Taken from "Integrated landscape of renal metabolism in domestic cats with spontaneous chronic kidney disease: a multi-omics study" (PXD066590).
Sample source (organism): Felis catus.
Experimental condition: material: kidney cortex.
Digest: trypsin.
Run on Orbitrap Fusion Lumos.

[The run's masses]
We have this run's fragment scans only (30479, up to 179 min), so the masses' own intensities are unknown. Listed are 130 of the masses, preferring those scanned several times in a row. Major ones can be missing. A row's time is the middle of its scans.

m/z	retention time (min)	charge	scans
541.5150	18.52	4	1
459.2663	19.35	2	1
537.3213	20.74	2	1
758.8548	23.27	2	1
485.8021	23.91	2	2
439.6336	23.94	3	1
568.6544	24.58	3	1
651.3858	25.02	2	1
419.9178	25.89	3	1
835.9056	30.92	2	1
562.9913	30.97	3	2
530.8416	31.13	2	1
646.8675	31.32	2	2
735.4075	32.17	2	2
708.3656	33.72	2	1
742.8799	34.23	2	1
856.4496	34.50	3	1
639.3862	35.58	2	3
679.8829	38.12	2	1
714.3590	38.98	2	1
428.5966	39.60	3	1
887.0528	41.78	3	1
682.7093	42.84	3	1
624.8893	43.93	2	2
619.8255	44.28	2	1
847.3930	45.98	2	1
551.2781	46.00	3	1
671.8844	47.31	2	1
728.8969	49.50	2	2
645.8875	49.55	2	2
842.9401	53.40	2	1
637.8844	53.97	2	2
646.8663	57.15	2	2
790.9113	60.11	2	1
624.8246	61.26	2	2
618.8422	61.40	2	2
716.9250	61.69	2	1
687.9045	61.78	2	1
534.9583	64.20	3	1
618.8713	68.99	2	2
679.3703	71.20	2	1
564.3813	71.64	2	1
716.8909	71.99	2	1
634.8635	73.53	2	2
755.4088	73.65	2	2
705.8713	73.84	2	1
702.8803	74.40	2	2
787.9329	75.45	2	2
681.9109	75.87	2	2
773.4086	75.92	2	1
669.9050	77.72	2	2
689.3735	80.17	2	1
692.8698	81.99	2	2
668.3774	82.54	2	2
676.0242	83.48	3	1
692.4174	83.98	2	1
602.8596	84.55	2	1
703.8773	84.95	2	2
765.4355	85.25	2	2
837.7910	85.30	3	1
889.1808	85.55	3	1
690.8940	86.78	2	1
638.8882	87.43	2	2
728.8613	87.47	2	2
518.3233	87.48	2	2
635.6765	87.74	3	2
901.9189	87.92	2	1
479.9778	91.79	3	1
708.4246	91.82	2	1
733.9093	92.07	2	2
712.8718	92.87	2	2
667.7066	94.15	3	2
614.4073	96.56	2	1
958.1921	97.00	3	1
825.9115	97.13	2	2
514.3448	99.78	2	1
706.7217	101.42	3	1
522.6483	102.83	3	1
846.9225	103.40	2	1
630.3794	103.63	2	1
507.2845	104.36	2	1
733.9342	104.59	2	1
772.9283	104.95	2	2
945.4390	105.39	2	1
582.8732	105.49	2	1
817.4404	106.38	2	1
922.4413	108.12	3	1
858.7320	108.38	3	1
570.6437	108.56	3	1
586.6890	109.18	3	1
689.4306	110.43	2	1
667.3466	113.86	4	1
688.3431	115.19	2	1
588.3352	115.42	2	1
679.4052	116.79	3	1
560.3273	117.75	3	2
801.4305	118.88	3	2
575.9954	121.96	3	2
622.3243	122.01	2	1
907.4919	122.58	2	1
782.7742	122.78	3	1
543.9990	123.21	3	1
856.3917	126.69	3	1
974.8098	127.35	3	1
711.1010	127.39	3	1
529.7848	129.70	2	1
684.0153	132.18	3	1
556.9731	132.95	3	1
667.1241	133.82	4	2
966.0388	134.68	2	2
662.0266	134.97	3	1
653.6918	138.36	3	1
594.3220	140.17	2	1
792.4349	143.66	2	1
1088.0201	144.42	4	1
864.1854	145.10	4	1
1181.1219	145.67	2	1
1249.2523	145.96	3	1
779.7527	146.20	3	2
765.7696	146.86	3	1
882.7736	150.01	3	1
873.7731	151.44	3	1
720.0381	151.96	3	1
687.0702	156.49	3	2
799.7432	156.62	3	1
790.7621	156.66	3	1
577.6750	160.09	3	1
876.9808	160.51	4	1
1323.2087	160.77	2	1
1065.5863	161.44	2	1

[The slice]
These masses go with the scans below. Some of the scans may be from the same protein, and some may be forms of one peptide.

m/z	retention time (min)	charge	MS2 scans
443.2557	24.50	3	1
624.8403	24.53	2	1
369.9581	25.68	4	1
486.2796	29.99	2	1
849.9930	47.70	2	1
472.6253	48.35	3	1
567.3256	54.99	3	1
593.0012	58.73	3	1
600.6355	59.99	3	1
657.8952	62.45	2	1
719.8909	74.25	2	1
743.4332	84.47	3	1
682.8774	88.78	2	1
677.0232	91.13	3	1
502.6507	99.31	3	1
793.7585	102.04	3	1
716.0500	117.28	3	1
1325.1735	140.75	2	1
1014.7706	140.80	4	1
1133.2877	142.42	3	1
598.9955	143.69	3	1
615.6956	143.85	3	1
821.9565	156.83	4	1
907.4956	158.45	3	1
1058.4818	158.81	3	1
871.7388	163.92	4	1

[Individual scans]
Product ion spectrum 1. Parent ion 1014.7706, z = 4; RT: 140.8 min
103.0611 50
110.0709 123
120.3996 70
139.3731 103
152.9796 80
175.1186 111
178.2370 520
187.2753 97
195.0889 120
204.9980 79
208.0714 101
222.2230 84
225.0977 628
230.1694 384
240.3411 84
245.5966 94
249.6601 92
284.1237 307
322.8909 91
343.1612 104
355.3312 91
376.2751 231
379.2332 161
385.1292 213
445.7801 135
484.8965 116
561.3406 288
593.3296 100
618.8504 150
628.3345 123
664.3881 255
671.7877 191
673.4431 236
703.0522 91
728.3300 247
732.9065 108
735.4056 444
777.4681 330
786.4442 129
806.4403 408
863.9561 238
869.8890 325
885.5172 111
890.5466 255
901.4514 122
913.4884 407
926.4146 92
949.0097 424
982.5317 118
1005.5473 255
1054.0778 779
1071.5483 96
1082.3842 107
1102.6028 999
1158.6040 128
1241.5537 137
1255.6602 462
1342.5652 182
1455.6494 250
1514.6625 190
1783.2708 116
Interpreted peaks:
ion	m/z
y1	175.1186
whole tag	230.1694
y11^2	628.3345
b4	664.3881
b5	777.4681
y6	786.4442
y7	885.5172
b6	890.5466
y10	1158.6040
y11	1255.6602
Putative peptide: (tmt)-VYATILN(deam)AGTNTDGC(cam)K(tmt)EQGVTFPSGEVQEQLIR via the M+1 peak
Probability correct: 40%
Other candidates: (tmt)-VYATILNAGTN(deam)TDGC(cam)K(tmt)EQGVTFPSGEVQEQLIR via the M+1 peak [35%]; (tmt)-VYATILNAGTNTDGC(cam)K(tmt)EQ(deam)GVTFPSGEVQEQLIR via the M+1 peak [10%]; (tmt)-VYATILNAGTNTDGC(cam)K(tmt)EQGVTFPSGEVQEQLIR via the M+2 peak [5%]
Deamidation and a 13C precursor both add about 1 Da.

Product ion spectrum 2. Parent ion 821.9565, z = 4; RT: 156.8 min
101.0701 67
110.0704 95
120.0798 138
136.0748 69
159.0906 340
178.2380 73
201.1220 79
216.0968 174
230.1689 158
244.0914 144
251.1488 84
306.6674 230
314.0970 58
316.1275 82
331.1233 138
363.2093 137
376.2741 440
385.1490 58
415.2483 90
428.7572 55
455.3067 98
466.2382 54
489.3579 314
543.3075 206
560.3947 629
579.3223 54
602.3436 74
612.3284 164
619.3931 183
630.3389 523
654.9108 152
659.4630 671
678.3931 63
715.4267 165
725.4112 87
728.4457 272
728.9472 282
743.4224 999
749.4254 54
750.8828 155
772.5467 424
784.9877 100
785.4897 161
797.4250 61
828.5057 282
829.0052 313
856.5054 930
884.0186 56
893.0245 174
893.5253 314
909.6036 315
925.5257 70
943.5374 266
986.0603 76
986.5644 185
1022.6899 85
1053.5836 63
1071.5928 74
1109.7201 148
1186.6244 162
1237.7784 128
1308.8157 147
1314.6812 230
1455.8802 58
Interpreted peaks:
ion	m/z
immonium Q	101.0701
immonium H	110.0704
immonium F	120.0798
immonium W	159.0906
int(SL)	201.1220
int(QS)	216.0968
whole tag	230.1689
int(QD)	244.0914
int(LH)	251.1488
int(WE)	316.1275
int(SQD)	331.1233
y1	376.2741
b2	415.2483
y6^2	455.3067
y2	489.3579
b3	543.3075
y3	560.3947
a4	602.3436
b4-H2O	612.3284
y10^2	619.3931
b4	630.3389
y11^2	654.9108
y4	659.4630
a5	715.4267
b5-H2O	725.4112
y12^2	728.4457
y12^2+i	728.9472
b5	743.4224
y5	772.5467
y13^2	784.9877
y13^2+i	785.4897
y14^2	828.5057
y14^2+i	829.0052
b6	856.5054
y15-H2O^2	884.0186
y15^2	893.0245
y15^2+i	893.5253
y6	909.6036
b7-H2O	925.5257
b7	943.5374
y16^2	986.0603
y7	1022.6899
b8-H2O	1053.5836
b8	1071.5928
y8	1109.7201
b9	1186.6244
y10	1237.7784
y11	1308.8157
b10	1314.6812
y12	1455.8802
Putative peptide: (tmt)-GQQSLLSQDQWESLFAGASLHLVALK(tmt)
Probability correct: 99%

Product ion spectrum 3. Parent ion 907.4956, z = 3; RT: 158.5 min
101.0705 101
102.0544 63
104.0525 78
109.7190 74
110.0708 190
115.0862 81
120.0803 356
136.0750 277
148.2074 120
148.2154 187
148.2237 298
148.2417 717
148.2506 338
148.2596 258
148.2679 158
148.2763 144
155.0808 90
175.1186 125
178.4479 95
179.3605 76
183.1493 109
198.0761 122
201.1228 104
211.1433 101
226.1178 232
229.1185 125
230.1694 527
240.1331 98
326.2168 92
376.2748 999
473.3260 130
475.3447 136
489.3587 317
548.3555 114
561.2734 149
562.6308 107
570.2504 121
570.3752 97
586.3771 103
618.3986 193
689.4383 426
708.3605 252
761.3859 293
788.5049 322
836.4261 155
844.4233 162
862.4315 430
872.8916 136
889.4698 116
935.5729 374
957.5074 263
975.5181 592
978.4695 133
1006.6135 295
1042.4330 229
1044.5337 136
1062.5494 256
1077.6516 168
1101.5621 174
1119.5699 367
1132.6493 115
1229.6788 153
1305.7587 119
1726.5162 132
Interpreted peaks:
ion	m/z
immonium Q	101.0705
immonium E	102.0544
immonium F	120.0803
int(GP)	155.0808
int(TV)	201.1228
int(PQ)	226.1178
int(EV)	229.1185
whole tag	230.1694
y1	376.2748
y2	489.3587
b3	561.2734
y3	618.3986
y4	689.4383
b5	761.3859
y5	788.5049
b6-H2O	844.4233
b6	862.4315
y6	935.5729
b7-H2O	957.5074
b7	975.5181
y7	1006.6135
b8-H2O	1044.5337
b8	1062.5494
y8	1077.6516
b9-H2O	1101.5621
b9	1119.5699
y10	1305.7587
Putative peptide: (tmt)-SEDTVTISGPQAEVAAFVAELK(tmt)
Probability correct: 99%

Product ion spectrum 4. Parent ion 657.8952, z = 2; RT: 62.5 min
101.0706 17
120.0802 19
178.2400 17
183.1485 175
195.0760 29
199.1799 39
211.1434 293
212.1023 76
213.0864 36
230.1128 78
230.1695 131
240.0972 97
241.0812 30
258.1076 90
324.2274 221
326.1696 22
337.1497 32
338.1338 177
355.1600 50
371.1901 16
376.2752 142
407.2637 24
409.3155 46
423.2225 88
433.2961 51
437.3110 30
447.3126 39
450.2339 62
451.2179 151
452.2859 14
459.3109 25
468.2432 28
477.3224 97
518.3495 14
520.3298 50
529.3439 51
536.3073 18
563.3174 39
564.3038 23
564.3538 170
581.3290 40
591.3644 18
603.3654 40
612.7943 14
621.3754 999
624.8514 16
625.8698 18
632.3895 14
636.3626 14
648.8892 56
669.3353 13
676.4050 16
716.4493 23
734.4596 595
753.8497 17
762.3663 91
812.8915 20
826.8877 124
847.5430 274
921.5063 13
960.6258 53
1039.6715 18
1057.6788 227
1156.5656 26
Interpreted peaks:
ion	m/z
a1	101.0706
int(PL-CO)	183.1485
int(PL)	211.1434
a2	230.1128
whole tag	230.1695
b2-H2O	240.0972
b2-NH3	241.0812
b2	258.1076
int(PLL)	324.2274
b3-H2O	337.1497
b3-NH3	338.1338
b3	355.1600
y1	376.2752
int(PLLI)	437.3110
b4-H2O	450.2339
b4-NH3	451.2179
y2-H2O	459.3109
b4	468.2432
y2	477.3224
y8^2	529.3439
b5-H2O	563.3174
b5-NH3	564.3038
y3	564.3538
b5	581.3290
y4-H2O	603.3654
y4	621.3754
parent-H2O^2	648.8892
b6-H2O	676.4050
y5-H2O	716.4493
y5	734.4596
y6	847.5430
b9-H2O	921.5063
y7	960.6258
y8-H2O	1039.6715
y8	1057.6788
Putative peptide: QEPLLIGSTK(tmt)
Probability correct: 99%

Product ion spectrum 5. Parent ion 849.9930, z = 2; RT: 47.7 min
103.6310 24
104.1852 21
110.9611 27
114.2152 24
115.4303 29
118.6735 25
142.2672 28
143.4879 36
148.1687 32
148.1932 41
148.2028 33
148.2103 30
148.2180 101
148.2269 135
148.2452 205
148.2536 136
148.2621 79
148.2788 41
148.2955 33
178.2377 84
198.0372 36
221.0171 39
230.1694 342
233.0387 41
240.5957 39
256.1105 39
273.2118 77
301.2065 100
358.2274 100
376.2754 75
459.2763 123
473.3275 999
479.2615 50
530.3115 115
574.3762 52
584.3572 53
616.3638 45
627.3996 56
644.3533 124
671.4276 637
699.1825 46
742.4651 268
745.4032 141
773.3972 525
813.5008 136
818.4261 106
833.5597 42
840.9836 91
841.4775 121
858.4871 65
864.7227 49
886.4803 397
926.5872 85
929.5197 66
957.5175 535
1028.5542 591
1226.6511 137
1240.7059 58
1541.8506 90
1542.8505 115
Interpreted peaks:
ion	m/z
whole tag	230.1694
a1	273.2118
b1	301.2065
b2	358.2274
y1	376.2754
b3	459.2763
y2	473.3275
b4	530.3115
y3	574.3762
a5	616.3638
b5	644.3533
y4	671.4276
y5	742.4651
a6	745.4032
b6	773.3972
y6	813.5008
parent-H2O^2	840.9836
parent-NH3^2	841.4775
a7	858.4871
b7	886.4803
y7	926.5872
a8	929.5197
b8	957.5175
b9	1028.5542
b11	1226.6511
y10	1240.7059
Putative peptide: (tmt)-AGTANELAAPTPK(tmt)
Probability correct: 99%

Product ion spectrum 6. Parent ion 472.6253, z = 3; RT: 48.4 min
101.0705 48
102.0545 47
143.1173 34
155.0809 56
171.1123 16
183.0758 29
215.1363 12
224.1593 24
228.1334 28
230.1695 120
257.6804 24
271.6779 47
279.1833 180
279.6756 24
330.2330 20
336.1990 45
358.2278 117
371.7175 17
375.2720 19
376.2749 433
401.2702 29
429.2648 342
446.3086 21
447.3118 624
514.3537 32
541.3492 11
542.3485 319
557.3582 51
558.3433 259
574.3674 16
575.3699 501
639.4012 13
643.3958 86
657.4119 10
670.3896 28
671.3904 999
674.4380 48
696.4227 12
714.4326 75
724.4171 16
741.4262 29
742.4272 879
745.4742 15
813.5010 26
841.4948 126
Interpreted peaks:
ion	m/z
immonium Q	101.0705
immonium E	102.0545
int(AV-CO)	143.1173
int(AV)	171.1123
y2^2	224.1593
int(VQ)	228.1334
whole tag	230.1695
y3-NH3^2	279.6756
a1	330.2330
b1	358.2278
y1	376.2749
a2	401.2702
b2	429.2648
y2	447.3118
a3	514.3537
b3	542.3485
y3-H2O	557.3582
y3-NH3	558.3433
y3	575.3699
a4	643.3958
y4-NH3	657.4119
b4	671.3904
y4	674.4380
a5	714.4326
b5-H2O	724.4171
b5	742.4272
y5	745.4742
a6	813.5010
b6	841.4948
Putative peptide: (tmt)-QALEAVQAK(tmt)
Probability correct: 99%

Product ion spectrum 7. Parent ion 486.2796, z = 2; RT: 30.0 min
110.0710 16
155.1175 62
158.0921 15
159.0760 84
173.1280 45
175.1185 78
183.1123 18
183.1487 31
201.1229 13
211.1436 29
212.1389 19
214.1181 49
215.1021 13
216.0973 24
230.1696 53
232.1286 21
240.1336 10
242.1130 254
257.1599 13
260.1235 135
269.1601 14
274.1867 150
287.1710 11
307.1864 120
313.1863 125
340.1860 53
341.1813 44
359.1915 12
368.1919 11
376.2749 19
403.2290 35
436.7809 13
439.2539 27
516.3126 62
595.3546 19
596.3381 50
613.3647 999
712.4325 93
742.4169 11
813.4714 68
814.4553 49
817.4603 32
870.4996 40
Interpreted peaks:
ion	m/z
y1-NH3	158.0921
b2	159.0760
int(TV-CO)	173.1280
y1	175.1185
int(TV-H2O)	183.1123
int(PL-CO)	183.1487
int(TV)	201.1229
int(PL)	211.1436
a3	232.1286
b3-H2O	242.1130
y2-NH3	257.1599
b3	260.1235
y2	274.1867
y5^2	307.1864
int(PLE)	340.1860
b4-H2O	341.1813
b4	359.1915
y3	403.2290
int(VPLE)	439.2539
y4	516.3126
y5-H2O	595.3546
y5-NH3	596.3381
y5	613.3647
y6	712.4325
y8	870.4996
Putative peptide: TGTVPLEVR
Probability correct: 99%

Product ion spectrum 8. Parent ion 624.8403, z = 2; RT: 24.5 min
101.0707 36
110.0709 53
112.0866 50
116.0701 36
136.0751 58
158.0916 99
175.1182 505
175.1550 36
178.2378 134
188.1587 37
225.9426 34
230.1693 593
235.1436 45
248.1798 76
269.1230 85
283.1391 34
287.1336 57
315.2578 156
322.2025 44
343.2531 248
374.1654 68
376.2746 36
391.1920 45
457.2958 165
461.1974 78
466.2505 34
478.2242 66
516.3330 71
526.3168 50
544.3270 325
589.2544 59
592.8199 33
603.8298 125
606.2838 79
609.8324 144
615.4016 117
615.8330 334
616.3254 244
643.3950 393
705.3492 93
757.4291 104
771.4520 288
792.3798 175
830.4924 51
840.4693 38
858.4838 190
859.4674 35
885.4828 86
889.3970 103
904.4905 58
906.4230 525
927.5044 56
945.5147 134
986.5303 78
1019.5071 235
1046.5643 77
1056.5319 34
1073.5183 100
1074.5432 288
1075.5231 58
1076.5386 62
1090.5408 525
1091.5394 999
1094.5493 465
Interpreted peaks:
ion	m/z
immonium Q	101.0707
immonium R-NH3	112.0866
y1-NH3	158.0916
y1	175.1182
whole tag	230.1693
y2-NH3	287.1336
a1	315.2578
b1	343.2531
y3-NH3	374.1654
y3	391.1920
b2	457.2958
y4-NH3	461.1974
y4	478.2242
a3	516.3330
b3-H2O	526.3168
b3	544.3270
y5-NH3	589.2544
y5	606.2838
a4	615.4016
parent-H2O^2	615.8330
parent-NH3^2	616.3254
b4	643.3950
y6	705.3492
b5	771.4520
y7	792.3798
a6	830.4924
b6-H2O	840.4693
b6	858.4838
y8-NH3	889.3970
y8	906.4230
b7-H2O	927.5044
b7	945.5147
Putative peptide: (tmt)-LNSVQSSER
Probability correct: 99%

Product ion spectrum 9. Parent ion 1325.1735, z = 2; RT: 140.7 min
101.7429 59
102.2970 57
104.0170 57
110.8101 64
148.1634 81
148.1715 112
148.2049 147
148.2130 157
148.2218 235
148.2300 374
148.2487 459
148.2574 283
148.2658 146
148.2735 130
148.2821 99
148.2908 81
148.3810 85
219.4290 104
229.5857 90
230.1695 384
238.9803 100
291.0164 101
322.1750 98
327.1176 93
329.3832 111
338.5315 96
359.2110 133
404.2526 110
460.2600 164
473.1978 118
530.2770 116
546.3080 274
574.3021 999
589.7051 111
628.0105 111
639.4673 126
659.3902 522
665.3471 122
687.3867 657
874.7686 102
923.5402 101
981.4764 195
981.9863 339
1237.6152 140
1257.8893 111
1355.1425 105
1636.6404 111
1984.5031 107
Interpreted peaks:
ion	m/z
whole tag	230.1695
b1	359.2110
b2	460.2600
a3	546.3080
b3	574.3021
a4	659.3902
y3	665.3471
b4	687.3867
y16^2	981.4764
y16^2+i	981.9863
y8	1237.6152
Putative peptide: (tmt)-ETNIPPGTMAAVGLSWEEC(cam)K(tmt) via the M+1 peak
Probability correct: 60%
Other candidates: something unlisted [40%]

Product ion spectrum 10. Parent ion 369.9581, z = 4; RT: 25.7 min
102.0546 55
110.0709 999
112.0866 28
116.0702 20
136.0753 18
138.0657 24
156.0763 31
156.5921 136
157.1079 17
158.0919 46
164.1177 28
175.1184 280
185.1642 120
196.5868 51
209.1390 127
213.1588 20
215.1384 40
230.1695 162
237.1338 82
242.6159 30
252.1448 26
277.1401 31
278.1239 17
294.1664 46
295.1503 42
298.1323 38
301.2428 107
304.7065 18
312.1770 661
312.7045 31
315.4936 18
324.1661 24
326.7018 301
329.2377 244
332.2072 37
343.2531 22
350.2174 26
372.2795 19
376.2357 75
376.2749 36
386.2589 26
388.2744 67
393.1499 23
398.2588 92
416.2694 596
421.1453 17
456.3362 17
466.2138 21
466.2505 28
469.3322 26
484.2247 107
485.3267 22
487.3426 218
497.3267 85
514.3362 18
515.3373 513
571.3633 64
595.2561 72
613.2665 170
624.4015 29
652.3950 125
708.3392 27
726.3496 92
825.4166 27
Interpreted peaks:
ion	m/z
immonium E	102.0546
immonium H	110.0709
immonium R-NH3	112.0866
y2^2	156.5921
y1-H2O	157.1079
y1-NH3	158.0919
y1	175.1184
int(VI-CO)	185.1642
int(VH-CO)	209.1390
int(VI)	213.1588
whole tag	230.1695
int(VH)	237.1338
y4^2	242.6159
y2-H2O	294.1664
y2-NH3	295.1503
y5-H2O^2	298.1323
a1	301.2428
y2	312.1770
int(SVH)	324.1661
b4^2	326.7018
b1	329.2377
int(HVI)	350.2174
b5^2	376.2357
a2	388.2744
b2-H2O	398.2588
b2	416.2694
y4-H2O	466.2138
y4	484.2247
a3	487.3426
b3-H2O	497.3267
b3	515.3373
y5-H2O	595.2561
y5	613.2665
a4	624.4015
b4	652.3950
y6-H2O	708.3392
y6	726.3496
y7	825.4166
Putative peptide: (tmt)-VSVHVIEGDHR
Probability correct: 99%

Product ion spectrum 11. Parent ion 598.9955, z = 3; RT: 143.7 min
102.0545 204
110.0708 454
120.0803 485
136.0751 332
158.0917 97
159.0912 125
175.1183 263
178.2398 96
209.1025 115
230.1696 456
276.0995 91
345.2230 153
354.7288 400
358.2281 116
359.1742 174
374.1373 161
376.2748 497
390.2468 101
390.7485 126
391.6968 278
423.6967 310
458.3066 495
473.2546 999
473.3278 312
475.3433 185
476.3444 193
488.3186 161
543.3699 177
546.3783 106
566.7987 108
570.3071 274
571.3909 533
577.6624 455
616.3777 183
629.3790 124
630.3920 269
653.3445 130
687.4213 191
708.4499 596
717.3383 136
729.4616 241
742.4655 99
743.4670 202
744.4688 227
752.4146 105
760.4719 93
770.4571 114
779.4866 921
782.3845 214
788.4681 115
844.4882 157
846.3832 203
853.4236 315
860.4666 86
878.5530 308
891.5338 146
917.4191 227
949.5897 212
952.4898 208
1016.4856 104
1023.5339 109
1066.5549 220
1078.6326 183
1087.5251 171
Interpreted peaks:
ion	m/z
immonium E	102.0545
immonium H	110.0708
y1-NH3	158.0917
y1	175.1183
int(AH)	209.1025
whole tag	230.1696
y3	345.2230
y6^2	354.7288
b1	358.2281
int(PM(ox)E)	374.1373
y7^2	390.2468
y4	458.3066
b2	473.2546
b3	570.3071
y5	571.3909
parent-CH4SO^3	577.6624
y12-NH3^2	653.3445
y6	708.4499
b4	717.3383
y7	779.4866
b5-CH4SO	782.3845
b5	846.3832
b6-CH4SO	853.4236
y8	878.5530
b6	917.4191
y9	949.5897
b7-CH4SO	952.4898
b7	1016.4856
b8-CH4SO	1023.5339
y10	1078.6326
b8	1087.5251
Putative peptide: (tmt)-QDPM(ox)EAVAHILGIR
Probability correct: 99%
Another precursor seems to contribute: (tmt)-LSISGTYDLQTVLR (3+), giving y4 488.3186, b3 543.3699, y5 616.3777, b5 687.4213, y6 729.4616, b6 788.4681, y7 844.4882, b8 1066.5549

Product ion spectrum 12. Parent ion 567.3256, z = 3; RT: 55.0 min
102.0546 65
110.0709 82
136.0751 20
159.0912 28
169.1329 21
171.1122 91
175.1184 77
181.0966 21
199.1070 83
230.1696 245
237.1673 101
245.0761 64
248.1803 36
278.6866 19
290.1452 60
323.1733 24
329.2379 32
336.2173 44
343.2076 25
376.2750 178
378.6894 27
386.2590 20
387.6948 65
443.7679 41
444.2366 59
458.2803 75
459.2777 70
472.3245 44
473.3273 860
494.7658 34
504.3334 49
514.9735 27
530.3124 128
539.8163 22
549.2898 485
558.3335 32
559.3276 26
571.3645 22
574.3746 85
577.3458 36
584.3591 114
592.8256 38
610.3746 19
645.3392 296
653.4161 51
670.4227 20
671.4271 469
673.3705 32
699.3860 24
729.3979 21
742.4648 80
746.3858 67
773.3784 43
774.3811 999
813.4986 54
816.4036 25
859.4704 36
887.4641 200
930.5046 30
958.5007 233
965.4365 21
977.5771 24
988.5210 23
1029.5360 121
Relative to scan 5, the neutral mass is about 0.98 Da heavier. Recurring here: scan 5's b3, b4, y1, y2, y3, y4, y5 and y6. Moved by the same mass: that scan's b5 to 645.3392, b6 to 774.3811, b7 to 887.4641, b8 to 958.5007, b9 to 1029.5360.
Interpreted peaks:
ion	m/z
immonium E	102.0546
int(PT-CO)	171.1122
int(PT-H2O)	181.0966
int(PT)	199.1070
whole tag	230.1696
y2^2	237.1673
int(N(deam)E)	245.0761
y3-H2O^2	278.6866
y4^2	336.2173
y1	376.2750
b3	459.2777
y2	473.3273
b4	530.3124
y3	574.3746
b5	645.3392
y4-H2O	653.4161
y4	671.4271
y5	742.4648
a6	746.3858
b6	774.3811
y6	813.4986
a7	859.4704
b7	887.4641
a8	930.5046
b8	958.5007
b9	1029.5360
Putative peptide: (tmt)-AGTAN(deam)ELAAPTPK(tmt)
Probability correct: 99%

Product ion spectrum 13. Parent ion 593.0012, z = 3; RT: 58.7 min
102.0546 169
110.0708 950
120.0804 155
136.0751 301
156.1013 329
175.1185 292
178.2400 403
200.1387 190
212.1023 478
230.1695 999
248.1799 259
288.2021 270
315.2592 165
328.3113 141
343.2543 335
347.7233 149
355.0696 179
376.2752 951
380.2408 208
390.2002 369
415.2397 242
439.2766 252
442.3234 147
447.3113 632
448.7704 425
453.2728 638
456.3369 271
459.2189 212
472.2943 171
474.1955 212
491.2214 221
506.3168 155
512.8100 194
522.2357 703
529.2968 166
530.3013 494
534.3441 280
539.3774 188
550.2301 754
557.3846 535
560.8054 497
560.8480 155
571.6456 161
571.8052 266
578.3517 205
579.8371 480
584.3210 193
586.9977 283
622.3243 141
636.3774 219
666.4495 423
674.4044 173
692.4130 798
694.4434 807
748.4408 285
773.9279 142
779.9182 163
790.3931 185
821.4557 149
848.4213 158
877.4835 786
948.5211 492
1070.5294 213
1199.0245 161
Interpreted peaks:
ion	m/z
immonium E	102.0546
immonium H	110.0708
immonium Y	136.0751
whole tag	230.1695
a1	315.2592
b1	343.2543
y1	376.2752
y6^2	415.2397
b2	472.2943
y3	534.3441
b8^2	571.8052
parent-H2O^3	586.9977
b9^2	622.3243
y5-H2O	674.4044
y5	692.4130
b4	748.4408
b5	877.4835
b6	948.5211
Putative peptide: (tmt)-LEYIEAHGTGTK(tmt)
Probability correct: 99%

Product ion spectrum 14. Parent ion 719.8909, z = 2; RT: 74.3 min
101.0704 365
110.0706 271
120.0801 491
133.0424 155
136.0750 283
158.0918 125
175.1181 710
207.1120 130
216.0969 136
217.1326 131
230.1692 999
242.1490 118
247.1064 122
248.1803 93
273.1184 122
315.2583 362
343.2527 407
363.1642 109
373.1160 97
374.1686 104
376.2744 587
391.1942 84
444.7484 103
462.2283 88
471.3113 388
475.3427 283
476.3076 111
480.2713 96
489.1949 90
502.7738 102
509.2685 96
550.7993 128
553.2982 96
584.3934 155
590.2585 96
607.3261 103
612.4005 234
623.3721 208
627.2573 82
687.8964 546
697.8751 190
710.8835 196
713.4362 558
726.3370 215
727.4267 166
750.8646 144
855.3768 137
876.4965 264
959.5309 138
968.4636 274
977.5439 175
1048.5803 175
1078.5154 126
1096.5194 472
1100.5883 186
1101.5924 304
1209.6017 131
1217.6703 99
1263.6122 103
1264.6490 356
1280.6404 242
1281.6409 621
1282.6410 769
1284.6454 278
Interpreted peaks:
ion	m/z
immonium Q	101.0704
immonium Y	136.0750
y1-NH3	158.0918
y1	175.1181
whole tag	230.1692
y2-NH3	273.1184
a1	315.2583
b1	343.2527
y3-NH3	374.1686
y3	391.1942
y4	462.2283
b2	471.3113
b3	584.3934
parent-H2O^2	710.8835
b4	713.4362
y6	726.3370
y7	855.3768
b5	876.4965
b6-H2O	959.5309
y8	968.4636
b6	977.5439
b7	1048.5803
y9-H2O	1078.5154
y9	1096.5194
b9	1264.6490
Putative peptide: (tmt)-LQLEYTATDR
Probability correct: 99%

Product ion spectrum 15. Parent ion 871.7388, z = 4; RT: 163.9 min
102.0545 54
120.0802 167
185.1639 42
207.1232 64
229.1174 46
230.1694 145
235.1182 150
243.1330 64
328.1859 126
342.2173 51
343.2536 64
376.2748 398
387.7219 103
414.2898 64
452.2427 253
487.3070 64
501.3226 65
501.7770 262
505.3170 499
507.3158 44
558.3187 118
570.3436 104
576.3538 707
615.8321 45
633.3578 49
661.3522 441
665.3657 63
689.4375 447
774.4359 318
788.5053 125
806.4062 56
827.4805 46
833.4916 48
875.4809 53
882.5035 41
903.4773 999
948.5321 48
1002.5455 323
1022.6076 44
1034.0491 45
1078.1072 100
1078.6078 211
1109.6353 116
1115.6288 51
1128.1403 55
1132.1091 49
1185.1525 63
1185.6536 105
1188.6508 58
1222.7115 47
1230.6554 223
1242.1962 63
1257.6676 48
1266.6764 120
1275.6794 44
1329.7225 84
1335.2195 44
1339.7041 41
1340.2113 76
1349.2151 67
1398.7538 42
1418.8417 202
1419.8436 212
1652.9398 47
Interpreted peaks:
ion	m/z
immonium E	102.0545
immonium F	120.0802
int(PH-CO)	207.1232
int(EV)	229.1174
whole tag	230.1694
int(PH)	235.1182
int(LE)	243.1330
int(VLD)	328.1859
b1	343.2536
y1	376.2748
b2	414.2898
y2-H2O	487.3070
b3	501.3226
y2	505.3170
y3	576.3538
a4	633.3578
b4	661.3522
y4	689.4375
b5	774.4359
y5	788.5053
a6	875.4809
y14-NH3^2	882.5035
b6	903.4773
b7	1002.5455
y7	1022.6076
y17^2	1078.1072
y17^2+i	1078.6078
y8	1109.6353
b8	1115.6288
y19^2	1185.1525
y19^2+i	1185.6536
y9	1222.7115
b9	1230.6554
b21-NH3^2	1266.6764
b10	1329.7225
b22-H2O^2	1339.7041
b22-NH3^2	1340.2113
y11	1418.8417
y11+i	1419.8436
y13	1652.9398
Putative peptide: (tmt)-IASC(cam)LEVLDVFLNQPHPVLSSFVLAEK(tmt)
Probability correct: 99%

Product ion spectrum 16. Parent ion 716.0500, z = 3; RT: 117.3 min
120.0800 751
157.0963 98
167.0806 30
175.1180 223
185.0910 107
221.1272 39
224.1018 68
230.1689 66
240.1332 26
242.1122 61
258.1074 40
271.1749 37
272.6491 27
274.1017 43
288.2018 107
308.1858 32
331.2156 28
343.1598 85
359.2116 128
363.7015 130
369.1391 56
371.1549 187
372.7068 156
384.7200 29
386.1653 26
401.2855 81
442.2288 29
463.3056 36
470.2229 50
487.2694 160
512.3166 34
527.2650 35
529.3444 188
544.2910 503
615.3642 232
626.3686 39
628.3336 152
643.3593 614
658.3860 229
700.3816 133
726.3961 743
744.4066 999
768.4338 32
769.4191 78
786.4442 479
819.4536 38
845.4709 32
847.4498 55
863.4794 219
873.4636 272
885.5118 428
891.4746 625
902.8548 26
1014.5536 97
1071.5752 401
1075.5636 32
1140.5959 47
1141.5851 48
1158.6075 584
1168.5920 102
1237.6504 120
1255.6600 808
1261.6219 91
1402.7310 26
Interpreted peaks:
ion	m/z
immonium F	120.0800
int(GV)	157.0963
int(PS-H2O)	167.0806
y1	175.1180
int(PS)	185.0910
int(PSG-H2O)	224.1018
whole tag	230.1689
int(PSG)	242.1122
int(QE)	258.1074
y2-NH3	271.1749
int(SGE)	274.1017
y2	288.2018
a1	331.2156
b1	359.2116
int(PSGE)	371.1549
y6-H2O^2	384.7200
int(QEQ)	386.1653
y3	401.2855
int(PSGEV)	470.2229
b2	487.2694
y4-NH3	512.3166
b3-NH3	527.2650
y4	529.3444
b3	544.2910
a4	615.3642
y11^2	628.3336
b4	643.3593
y5	658.3860
b5-H2O	726.3961
b5	744.4066
y6-H2O	768.4338
y6-NH3	769.4191
y6	786.4442
a6	863.4794
b6-H2O	873.4636
y7	885.5118
b6	891.4746
y8	1014.5536
y9	1071.5752
b8	1075.5636
y10-H2O	1140.5959
y10-NH3	1141.5851
y10	1158.6075
y11-H2O	1237.6504
y11	1255.6600
b10	1261.6219
y12	1402.7310
Putative peptide: (tmt)-EQGVTFPSGEVQEQLIR
Probability correct: 99%

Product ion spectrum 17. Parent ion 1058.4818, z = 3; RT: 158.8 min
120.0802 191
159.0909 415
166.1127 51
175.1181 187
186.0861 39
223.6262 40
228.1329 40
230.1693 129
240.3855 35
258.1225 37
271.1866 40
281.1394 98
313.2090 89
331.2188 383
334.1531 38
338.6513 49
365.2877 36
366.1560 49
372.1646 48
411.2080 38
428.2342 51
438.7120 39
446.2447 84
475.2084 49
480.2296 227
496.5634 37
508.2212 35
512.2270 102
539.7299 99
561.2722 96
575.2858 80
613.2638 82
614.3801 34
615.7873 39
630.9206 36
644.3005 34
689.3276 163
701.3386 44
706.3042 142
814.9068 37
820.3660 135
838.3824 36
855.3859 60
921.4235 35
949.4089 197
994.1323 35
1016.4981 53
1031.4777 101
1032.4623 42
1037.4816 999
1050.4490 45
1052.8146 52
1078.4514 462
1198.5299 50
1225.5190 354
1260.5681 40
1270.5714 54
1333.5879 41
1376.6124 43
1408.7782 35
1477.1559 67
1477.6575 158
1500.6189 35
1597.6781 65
Interpreted peaks:
ion	m/z
immonium F	120.0802
immonium W	159.0909
y2^2	166.1127
y1	175.1181
int(AN)	186.0861
y3^2	223.6262
int(NL)	228.1329
whole tag	230.1693
int(WA)	258.1225
y4^2	281.1394
y2-H2O	313.2090
y2	331.2188
int(FW)	334.1531
y5^2	338.6513
int(WAN)	372.1646
b2-H2O	428.2342
y7^2	438.7120
b2	446.2447
y8-CH4SO^2	480.2296
y8^2	512.2270
y4	561.2722
b3	575.2858
b4	689.3276
b5	820.3660
b6	949.4089
b7	1078.4514
b8	1225.5190
Putative peptide: (tmt)-ESENMEEFWANLIGGVDM(ox)VTDDDRR
Probability correct: 99%

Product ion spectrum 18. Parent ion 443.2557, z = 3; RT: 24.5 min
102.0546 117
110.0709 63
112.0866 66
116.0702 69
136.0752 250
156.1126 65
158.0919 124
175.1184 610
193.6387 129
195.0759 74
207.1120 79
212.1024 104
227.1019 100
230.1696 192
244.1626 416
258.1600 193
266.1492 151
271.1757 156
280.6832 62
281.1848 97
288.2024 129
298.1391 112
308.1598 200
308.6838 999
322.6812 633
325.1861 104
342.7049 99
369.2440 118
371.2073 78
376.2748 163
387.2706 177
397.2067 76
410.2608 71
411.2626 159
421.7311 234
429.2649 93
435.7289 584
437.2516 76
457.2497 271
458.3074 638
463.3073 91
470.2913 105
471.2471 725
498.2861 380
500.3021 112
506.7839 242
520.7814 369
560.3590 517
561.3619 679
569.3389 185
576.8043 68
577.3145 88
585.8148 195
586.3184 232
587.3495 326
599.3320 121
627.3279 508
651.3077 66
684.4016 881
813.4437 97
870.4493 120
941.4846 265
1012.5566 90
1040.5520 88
Interpreted peaks:
ion	m/z
immonium E	102.0546
immonium R-NH3	112.0866
y1-NH3	158.0919
y1	175.1184
b1^2	193.6387
int(EP)	227.1019
whole tag	230.1696
b2^2	258.1600
y2-NH3	271.1757
y2	288.2024
int(PEA)	298.1391
b3^2	322.6812
y6^2	342.7049
b4^2	371.2073
y3	387.2706
int(PEAV)	397.2067
b5^2	435.7289
parent-H2O^3	437.2516
y4	458.3074
b6^2	471.2471
b2-NH3	498.2861
b7^2	520.7814
y5-H2O	569.3389
y5	587.3495
b3-NH3	627.3279
y6	684.4016
y7	813.4437
b5	870.4493
b6	941.4846
a7	1012.5566
b7	1040.5520
Putative peptide: (tmt)-REEPEAVLR
Probability correct: 99%

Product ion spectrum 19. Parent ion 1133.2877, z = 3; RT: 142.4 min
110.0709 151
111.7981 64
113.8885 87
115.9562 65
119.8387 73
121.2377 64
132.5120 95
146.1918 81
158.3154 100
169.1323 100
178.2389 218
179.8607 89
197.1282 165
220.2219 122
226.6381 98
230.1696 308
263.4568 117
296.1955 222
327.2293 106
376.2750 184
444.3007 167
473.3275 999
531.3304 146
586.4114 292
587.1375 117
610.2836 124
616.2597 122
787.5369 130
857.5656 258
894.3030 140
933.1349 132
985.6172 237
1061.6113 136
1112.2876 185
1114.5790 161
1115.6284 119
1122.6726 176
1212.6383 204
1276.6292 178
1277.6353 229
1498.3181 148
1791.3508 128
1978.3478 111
Interpreted peaks:
ion	m/z
immonium H	110.0709
int(VP-CO)	169.1323
int(VP)	197.1282
whole tag	230.1696
int(VPV)	296.1955
y1	376.2750
b2	444.3007
y2	473.3275
b3	531.3304
y3	586.4114
y6	857.5656
y7	985.6172
y17^2	1061.6113
y8	1122.6726
b9-CH4SO	1212.6383
b9	1276.6292
b9+i	1277.6353
Putative peptide: (tmt)-TLSQNM(ox)EQVPVVFEDVTLHQATVLPK(tmt)
Probability correct: 90%

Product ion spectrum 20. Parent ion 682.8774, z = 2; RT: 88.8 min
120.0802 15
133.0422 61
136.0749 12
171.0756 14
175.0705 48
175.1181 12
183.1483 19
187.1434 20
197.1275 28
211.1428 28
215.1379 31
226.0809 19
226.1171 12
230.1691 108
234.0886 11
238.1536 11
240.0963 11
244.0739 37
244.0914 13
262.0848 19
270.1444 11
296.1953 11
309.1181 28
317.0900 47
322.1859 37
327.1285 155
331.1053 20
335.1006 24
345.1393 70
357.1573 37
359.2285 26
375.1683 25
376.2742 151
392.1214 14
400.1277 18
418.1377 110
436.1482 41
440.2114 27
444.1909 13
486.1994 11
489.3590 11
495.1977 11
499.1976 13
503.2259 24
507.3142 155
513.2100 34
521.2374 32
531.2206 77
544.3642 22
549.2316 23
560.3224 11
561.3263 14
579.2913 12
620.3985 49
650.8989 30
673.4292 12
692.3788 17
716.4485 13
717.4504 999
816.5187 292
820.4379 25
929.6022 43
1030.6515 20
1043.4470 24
Interpreted peaks:
ion	m/z
immonium C(cam)	133.0422
b2	175.0705
int(PL-CO)	183.1483
int(TI-CO)	187.1434
int(VP)	197.1275
int(PL)	211.1428
int(TI)	215.1379
whole tag	230.1691
int(C(cam)T-CO)	234.0886
int(C(cam)T-H2O)	244.0739
int(C(cam)T)	262.0848
b3-H2O	317.0900
b3	335.1006
int(C(cam)TI-H2O)	357.1573
int(C(cam)TI)	375.1683
y1	376.2742
b4-H2O	418.1377
b4	436.1482
y2	507.3142
a5	521.2374
b5-H2O	531.2206
b5	549.2316
y3	620.3985
y4	717.4504
y5	816.5187
y6	929.6022
y7	1030.6515
Putative peptide: SSC(cam)TIVPLMK(tmt)
Probability correct: 99%

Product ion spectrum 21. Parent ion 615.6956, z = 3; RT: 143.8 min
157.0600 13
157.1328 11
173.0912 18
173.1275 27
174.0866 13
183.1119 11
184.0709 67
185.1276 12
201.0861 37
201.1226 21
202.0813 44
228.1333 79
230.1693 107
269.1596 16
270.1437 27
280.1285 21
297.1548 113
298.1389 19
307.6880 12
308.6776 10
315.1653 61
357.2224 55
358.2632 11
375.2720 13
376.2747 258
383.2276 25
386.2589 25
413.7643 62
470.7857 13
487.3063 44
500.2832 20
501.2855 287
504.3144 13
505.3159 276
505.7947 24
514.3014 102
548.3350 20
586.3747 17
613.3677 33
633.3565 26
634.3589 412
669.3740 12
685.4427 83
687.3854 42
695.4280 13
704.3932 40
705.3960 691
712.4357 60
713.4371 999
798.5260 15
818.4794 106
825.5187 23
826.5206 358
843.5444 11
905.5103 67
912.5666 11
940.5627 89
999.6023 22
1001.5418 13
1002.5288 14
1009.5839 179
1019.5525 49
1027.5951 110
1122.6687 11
Interpreted peaks:
ion	m/z
int(LA-CO)	157.1328
int(AE-CO)	173.0912
int(SL-CO)	173.1275
int(NS-CO)	174.0866
int(SL-H2O)	183.1119
int(NS-H2O)	184.0709
int(LA)	185.1276
int(AE)	201.0861
int(SL)	201.1226
int(NS)	202.0813
int(LN)	228.1333
whole tag	230.1693
int(LNS-H2O)	297.1548
y3-H2O^2	308.6776
int(LNS)	315.1653
a2	358.2632
y1	376.2747
b2	386.2589
y2-H2O	487.3063
b3	501.2855
y2	505.3159
y3	634.3589
a5	685.4427
y4-H2O	687.3854
b5-H2O	695.4280
y4	705.3960
b5	713.4371
a6	798.5260
y5	818.4794
b6	826.5206
y6	905.5103
a7	912.5666
b7	940.5627
a8	999.6023
y7-H2O	1001.5418
y7-NH3	1002.5288
b8-H2O	1009.5839
y7	1019.5525
b8	1027.5951
b9-H2O	1122.6687
Putative peptide: (tmt)-GVDLVLNSLAEEK(tmt)
Probability correct: 99%

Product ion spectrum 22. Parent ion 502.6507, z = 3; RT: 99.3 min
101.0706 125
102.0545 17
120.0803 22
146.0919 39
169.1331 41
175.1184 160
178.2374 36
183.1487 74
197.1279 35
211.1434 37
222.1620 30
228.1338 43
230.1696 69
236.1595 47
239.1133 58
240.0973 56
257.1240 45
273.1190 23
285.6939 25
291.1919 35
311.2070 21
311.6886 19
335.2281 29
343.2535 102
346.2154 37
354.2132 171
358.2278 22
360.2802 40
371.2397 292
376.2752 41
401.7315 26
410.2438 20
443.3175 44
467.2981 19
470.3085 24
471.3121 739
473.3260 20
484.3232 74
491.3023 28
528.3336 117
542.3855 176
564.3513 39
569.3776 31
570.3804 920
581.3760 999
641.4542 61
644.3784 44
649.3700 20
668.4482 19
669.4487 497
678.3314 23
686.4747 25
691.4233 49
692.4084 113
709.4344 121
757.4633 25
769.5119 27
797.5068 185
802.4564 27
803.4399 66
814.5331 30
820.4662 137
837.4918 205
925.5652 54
Interpreted peaks:
ion	m/z
immonium Q	101.0706
int(PV-CO)	169.1331
y1	175.1184
int(PL-CO)	183.1487
int(PV)	197.1279
int(PL)	211.1434
int(QV)	228.1338
whole tag	230.1696
int(QQ)	257.1240
y5^2	291.1919
b1	343.2535
y3-NH3	354.2132
y3	371.2397
a2	443.3175
y4-NH3	467.2981
b2	471.3121
y4	484.3232
a3	542.3855
y5-NH3	564.3513
b3	570.3804
y5	581.3760
a4	641.4542
b4	669.4487
y6-NH3	692.4084
y6	709.4344
a5	769.5119
b5	797.5068
y7-NH3	820.4662
y7	837.4918
b6	925.5652
Putative peptide: (tmt)-LQVVQQPLPVR
Probability correct: 99%

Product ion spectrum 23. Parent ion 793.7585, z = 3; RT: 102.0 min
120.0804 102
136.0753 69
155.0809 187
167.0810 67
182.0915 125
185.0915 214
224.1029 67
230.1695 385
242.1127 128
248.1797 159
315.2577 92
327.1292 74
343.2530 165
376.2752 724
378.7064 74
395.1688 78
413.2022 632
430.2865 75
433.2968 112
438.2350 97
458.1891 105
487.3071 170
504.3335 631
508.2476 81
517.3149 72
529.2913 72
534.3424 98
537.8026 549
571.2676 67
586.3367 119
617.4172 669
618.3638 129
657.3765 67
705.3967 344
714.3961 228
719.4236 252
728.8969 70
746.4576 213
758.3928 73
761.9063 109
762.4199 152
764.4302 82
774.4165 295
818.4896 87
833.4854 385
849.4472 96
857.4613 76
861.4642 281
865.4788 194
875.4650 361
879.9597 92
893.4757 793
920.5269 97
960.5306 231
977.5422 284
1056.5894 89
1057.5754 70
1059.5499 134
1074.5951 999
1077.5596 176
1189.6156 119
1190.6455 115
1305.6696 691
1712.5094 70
Interpreted peaks:
ion	m/z
int(PG)	155.0809
int(PS-H2O)	167.0810
int(PS)	185.0915
int(PGS-H2O)	224.1029
whole tag	230.1695
int(PGS)	242.1127
a1	315.2577
b1	343.2530
y1	376.2752
int(PSLD)	413.2022
b2	430.2865
int(PGSSE)	458.1891
y2-NH3	487.3071
y2	504.3335
b3	517.3149
y8-NH3^2	529.2913
y8^2	537.8026
int(PGSSEL)	571.2676
y3	617.4172
b4	618.3638
b5	705.3967
y4	746.4576
b6-H2O	774.4165
y5	833.4854
a7	865.4788
b7-H2O	875.4650
b7	893.4757
y6	920.5269
y7	977.5422
y8-H2O	1056.5894
y8-NH3	1057.5754
b9-H2O	1059.5499
y8	1074.5951
b9	1077.5596
y9	1189.6156
b10	1190.6455
b11	1305.6696
Putative peptide: (tmt)-LSSTSSTPSLDPGSSELQK(tmt)
Probability correct: 99%

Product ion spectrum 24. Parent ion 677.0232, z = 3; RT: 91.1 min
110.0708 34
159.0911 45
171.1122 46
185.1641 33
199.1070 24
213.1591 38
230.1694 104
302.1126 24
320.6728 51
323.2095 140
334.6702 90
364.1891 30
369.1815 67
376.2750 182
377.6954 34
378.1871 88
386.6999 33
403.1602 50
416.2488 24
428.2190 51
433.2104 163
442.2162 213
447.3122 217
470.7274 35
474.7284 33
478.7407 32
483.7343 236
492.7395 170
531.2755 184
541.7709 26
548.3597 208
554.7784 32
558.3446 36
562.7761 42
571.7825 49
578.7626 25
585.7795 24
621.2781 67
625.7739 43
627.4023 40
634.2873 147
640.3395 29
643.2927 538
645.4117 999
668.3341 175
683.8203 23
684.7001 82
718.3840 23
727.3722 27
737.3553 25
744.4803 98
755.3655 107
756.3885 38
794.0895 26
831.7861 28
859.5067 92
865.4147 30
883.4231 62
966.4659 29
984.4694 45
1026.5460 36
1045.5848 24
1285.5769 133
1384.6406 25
Interpreted peaks:
ion	m/z
immonium H	110.0708
immonium W	159.0911
int(PT-CO)	171.1122
int(PT)	199.1070
whole tag	230.1694
int(WD)	302.1126
y4^2	323.2095
b3^2	334.6702
b4-H2O^2	369.1815
y1	376.2750
b4^2	378.1871
int(TWD)	403.1602
b1	416.2488
b5-H2O^2	433.2104
b5^2	442.2162
y2	447.3122
b6-H2O^2	483.7343
b6^2	492.7395
b2	531.2755
y3	548.3597
b7^2	585.7795
y4-H2O	627.4023
b8-H2O^2	634.2873
a3	640.3395
b8^2	643.2927
y4	645.4117
b3	668.3341
b9-H2O^2	683.8203
a4	727.3722
b4-H2O	737.3553
y5	744.4803
b4	755.3655
y6	859.5067
b5-H2O	865.4147
b5	883.4231
b6-H2O	966.4659
b6	984.4694
y7	1045.5848
b8	1285.5769
b9	1384.6406
Putative peptide: (tmt)-WDHSQTWDVPTAK(tmt)
Probability correct: 99%

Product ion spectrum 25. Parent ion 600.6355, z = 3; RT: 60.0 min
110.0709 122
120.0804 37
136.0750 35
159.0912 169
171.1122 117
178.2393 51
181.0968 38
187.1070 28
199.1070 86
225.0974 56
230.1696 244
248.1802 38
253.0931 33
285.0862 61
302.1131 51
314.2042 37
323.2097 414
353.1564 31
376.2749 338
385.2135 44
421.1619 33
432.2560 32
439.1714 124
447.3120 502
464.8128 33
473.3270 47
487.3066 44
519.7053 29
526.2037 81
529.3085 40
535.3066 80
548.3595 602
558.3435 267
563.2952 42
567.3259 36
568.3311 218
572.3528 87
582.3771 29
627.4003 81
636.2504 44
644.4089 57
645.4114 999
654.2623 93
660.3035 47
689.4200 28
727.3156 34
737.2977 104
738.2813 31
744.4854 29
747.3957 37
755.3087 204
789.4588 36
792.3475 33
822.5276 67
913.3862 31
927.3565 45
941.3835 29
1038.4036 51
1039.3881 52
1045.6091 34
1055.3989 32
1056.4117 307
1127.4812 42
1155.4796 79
Against scan 24, the neutral mass is about 229.16 Da lighter. Recurring here: that scan's y1, y2, y3, y4, y4^2 and y5. Shifted by that mass: that scan's b2 to 302.1131, b3 to 439.1714, b4 to 526.2037, b5 to 654.2623, b6 to 755.3087.
Interpreted peaks:
ion	m/z
immonium H	110.0709
immonium W	159.0912
int(PT-CO)	171.1122
int(PT-H2O)	181.0968
int(PT)	199.1070
int(HS)	225.0974
whole tag	230.1696
int(DH)	253.0931
b2	302.1131
y4-H2O^2	314.2042
y4^2	323.2097
int(HSQ)	353.1564
y1	376.2749
b3-H2O	421.1619
b3	439.1714
y2	447.3120
b8-H2O^2	519.7053
b4	526.2037
y3	548.3595
y4-H2O	627.4003
b5-H2O	636.2504
y4	645.4114
b5	654.2623
a6	727.3156
b6-H2O	737.2977
b6-NH3	738.2813
y5	744.4854
b6	755.3087
b7	941.3835
b8-H2O	1038.4036
b8-NH3	1039.3881
b8	1056.4117
a9	1127.4812
b9	1155.4796
Putative peptide: WDHSQTWDVPTAK(tmt)
Probability correct: 99%

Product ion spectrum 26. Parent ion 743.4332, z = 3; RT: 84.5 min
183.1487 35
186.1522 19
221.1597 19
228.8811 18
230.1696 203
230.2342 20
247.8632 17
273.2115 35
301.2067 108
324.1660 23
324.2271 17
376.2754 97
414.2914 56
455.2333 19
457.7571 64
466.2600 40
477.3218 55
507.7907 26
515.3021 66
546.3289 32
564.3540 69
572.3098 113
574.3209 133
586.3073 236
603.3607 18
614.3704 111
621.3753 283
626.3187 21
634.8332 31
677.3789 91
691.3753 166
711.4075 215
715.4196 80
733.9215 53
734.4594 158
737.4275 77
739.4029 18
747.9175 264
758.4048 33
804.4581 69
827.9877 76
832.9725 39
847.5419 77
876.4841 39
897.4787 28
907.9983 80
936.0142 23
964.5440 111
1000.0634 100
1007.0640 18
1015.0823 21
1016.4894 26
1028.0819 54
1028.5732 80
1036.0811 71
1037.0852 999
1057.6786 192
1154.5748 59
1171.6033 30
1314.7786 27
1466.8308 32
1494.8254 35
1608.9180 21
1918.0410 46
Against scan 4, the neutral mass is about 913.50 Da heavier. The peaks in common include that scan's y1, y2, y3, y4, y5, y6 and y8. Shifted by that mass: that scan's b2 to 1171.6033 (b8 here), b5 to 1494.8254 (b11 here).
Interpreted peaks:
ion	m/z
whole tag	230.1696
a1	273.2115
b1	301.2067
int(PLL)	324.2271
y1	376.2754
b2	414.2914
b6^2	457.7571
y2	477.3218
a3	546.3289
y3	564.3540
b3	574.3209
b8^2	586.3073
y4-H2O	603.3607
y4	621.3753
b9-NH3^2	626.3187
b9^2	634.8332
b10^2	691.3753
y5	734.4594
parent-H2O^3	737.4275
b11-NH3^2	739.4029
b11^2	747.9175
b5	758.4048
b12^2	804.4581
y13^2	827.9877
b13^2	832.9725
y6	847.5419
b14^2	876.4841
b6-NH3	897.4787
y14^2	907.9983
y15^2	964.5440
y8	1057.6786
b8-NH3	1154.5748
b8	1171.6033
y10	1314.7786
a11	1466.8308
b11	1494.8254
Putative peptide: (tmt)-ALC(cam)PSRQEPLLIGSTK(tmt)
Probability correct: 99%

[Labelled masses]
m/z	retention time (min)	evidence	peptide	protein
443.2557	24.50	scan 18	(tmt)-REEPEAVLR	FASN
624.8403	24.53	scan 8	(tmt)-LNSVQSSER	FASN
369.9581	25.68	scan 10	(tmt)-VSVHVIEGDHR	FASN
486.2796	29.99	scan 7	TGTVPLEVR	FASN
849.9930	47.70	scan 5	(tmt)-AGTANELAAPTPK(tmt)	FASN
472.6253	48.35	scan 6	(tmt)-QALEAVQAK(tmt)	FASN
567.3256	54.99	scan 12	(tmt)-AGTAN(deam)ELAAPTPK(tmt)	FASN
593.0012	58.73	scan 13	(tmt)-LEYIEAHGTGTK(tmt)	FASN
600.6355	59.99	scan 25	WDHSQTWDVPTAK(tmt)	FASN
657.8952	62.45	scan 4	QEPLLIGSTK(tmt)	FASN
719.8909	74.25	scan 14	(tmt)-LQLEYTATDR	FASN
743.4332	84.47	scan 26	(tmt)-ALC(cam)PSRQEPLLIGSTK(tmt)	FASN
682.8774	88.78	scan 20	SSC(cam)TIVPLMK(tmt)	FASN
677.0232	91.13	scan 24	(tmt)-WDHSQTWDVPTAK(tmt)	FASN
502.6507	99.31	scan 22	(tmt)-LQVVQQPLPVR	FASN
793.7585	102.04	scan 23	(tmt)-LSSTSSTPSLDPGSSELQK(tmt)	FASN
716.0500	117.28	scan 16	(tmt)-EQGVTFPSGEVQEQLIR	FASN
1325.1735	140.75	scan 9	(tmt)-ETNIPPGTMAAVGLSWEEC(cam)K(tmt) via the M+1 peak (uncertain)	FASN, if the peptide is right
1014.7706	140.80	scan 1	(tmt)-VYATILN(deam)AGTNTDGC(cam)K(tmt)EQGVTFPSGEVQEQLIR via the M+1 peak (uncertain)	FASN
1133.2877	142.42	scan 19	(tmt)-TLSQNM(ox)EQVPVVFEDVTLHQATVLPK(tmt)	FASN
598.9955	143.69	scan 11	(tmt)-QDPM(ox)EAVAHILGIR	FASN
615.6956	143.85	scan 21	(tmt)-GVDLVLNSLAEEK(tmt)	FASN
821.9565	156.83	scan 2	(tmt)-GQQSLLSQDQWESLFAGASLHLVALK(tmt)	FASN
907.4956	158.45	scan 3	(tmt)-SEDTVTISGPQAEVAAFVAELK(tmt)	FASN
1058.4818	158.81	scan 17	(tmt)-ESENMEEFWANLIGGVDM(ox)VTDDDRR	FASN
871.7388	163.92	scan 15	(tmt)-IASC(cam)LEVLDVFLNQPHPVLSSFVLAEK(tmt)	FASN

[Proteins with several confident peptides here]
- Scans 1, 2, 3, 4, 5, 6, 7, 8, 10, 11, 12, 13, 14, 15, 16, 17, 18, 19, 20, 21, 22, 23, 24, 25 and 26: 23 peptides of Fatty acid synthase (FASN, A0ABI7YDG3). These scans cover residues 168-192, 395-427, 440-451, 464-479, 527-537, 798-819, 930-939, 989-1001, 1056-1090, 1421-1430, 1433-1441, 1523-1548, 1632-1650, 1895-1907, 2013-2021, 2243-2269, 2281-2294, 2350-2362, 2390-2398 and 2629-2639 of its 2668 residues. Scan 9 may belong here too.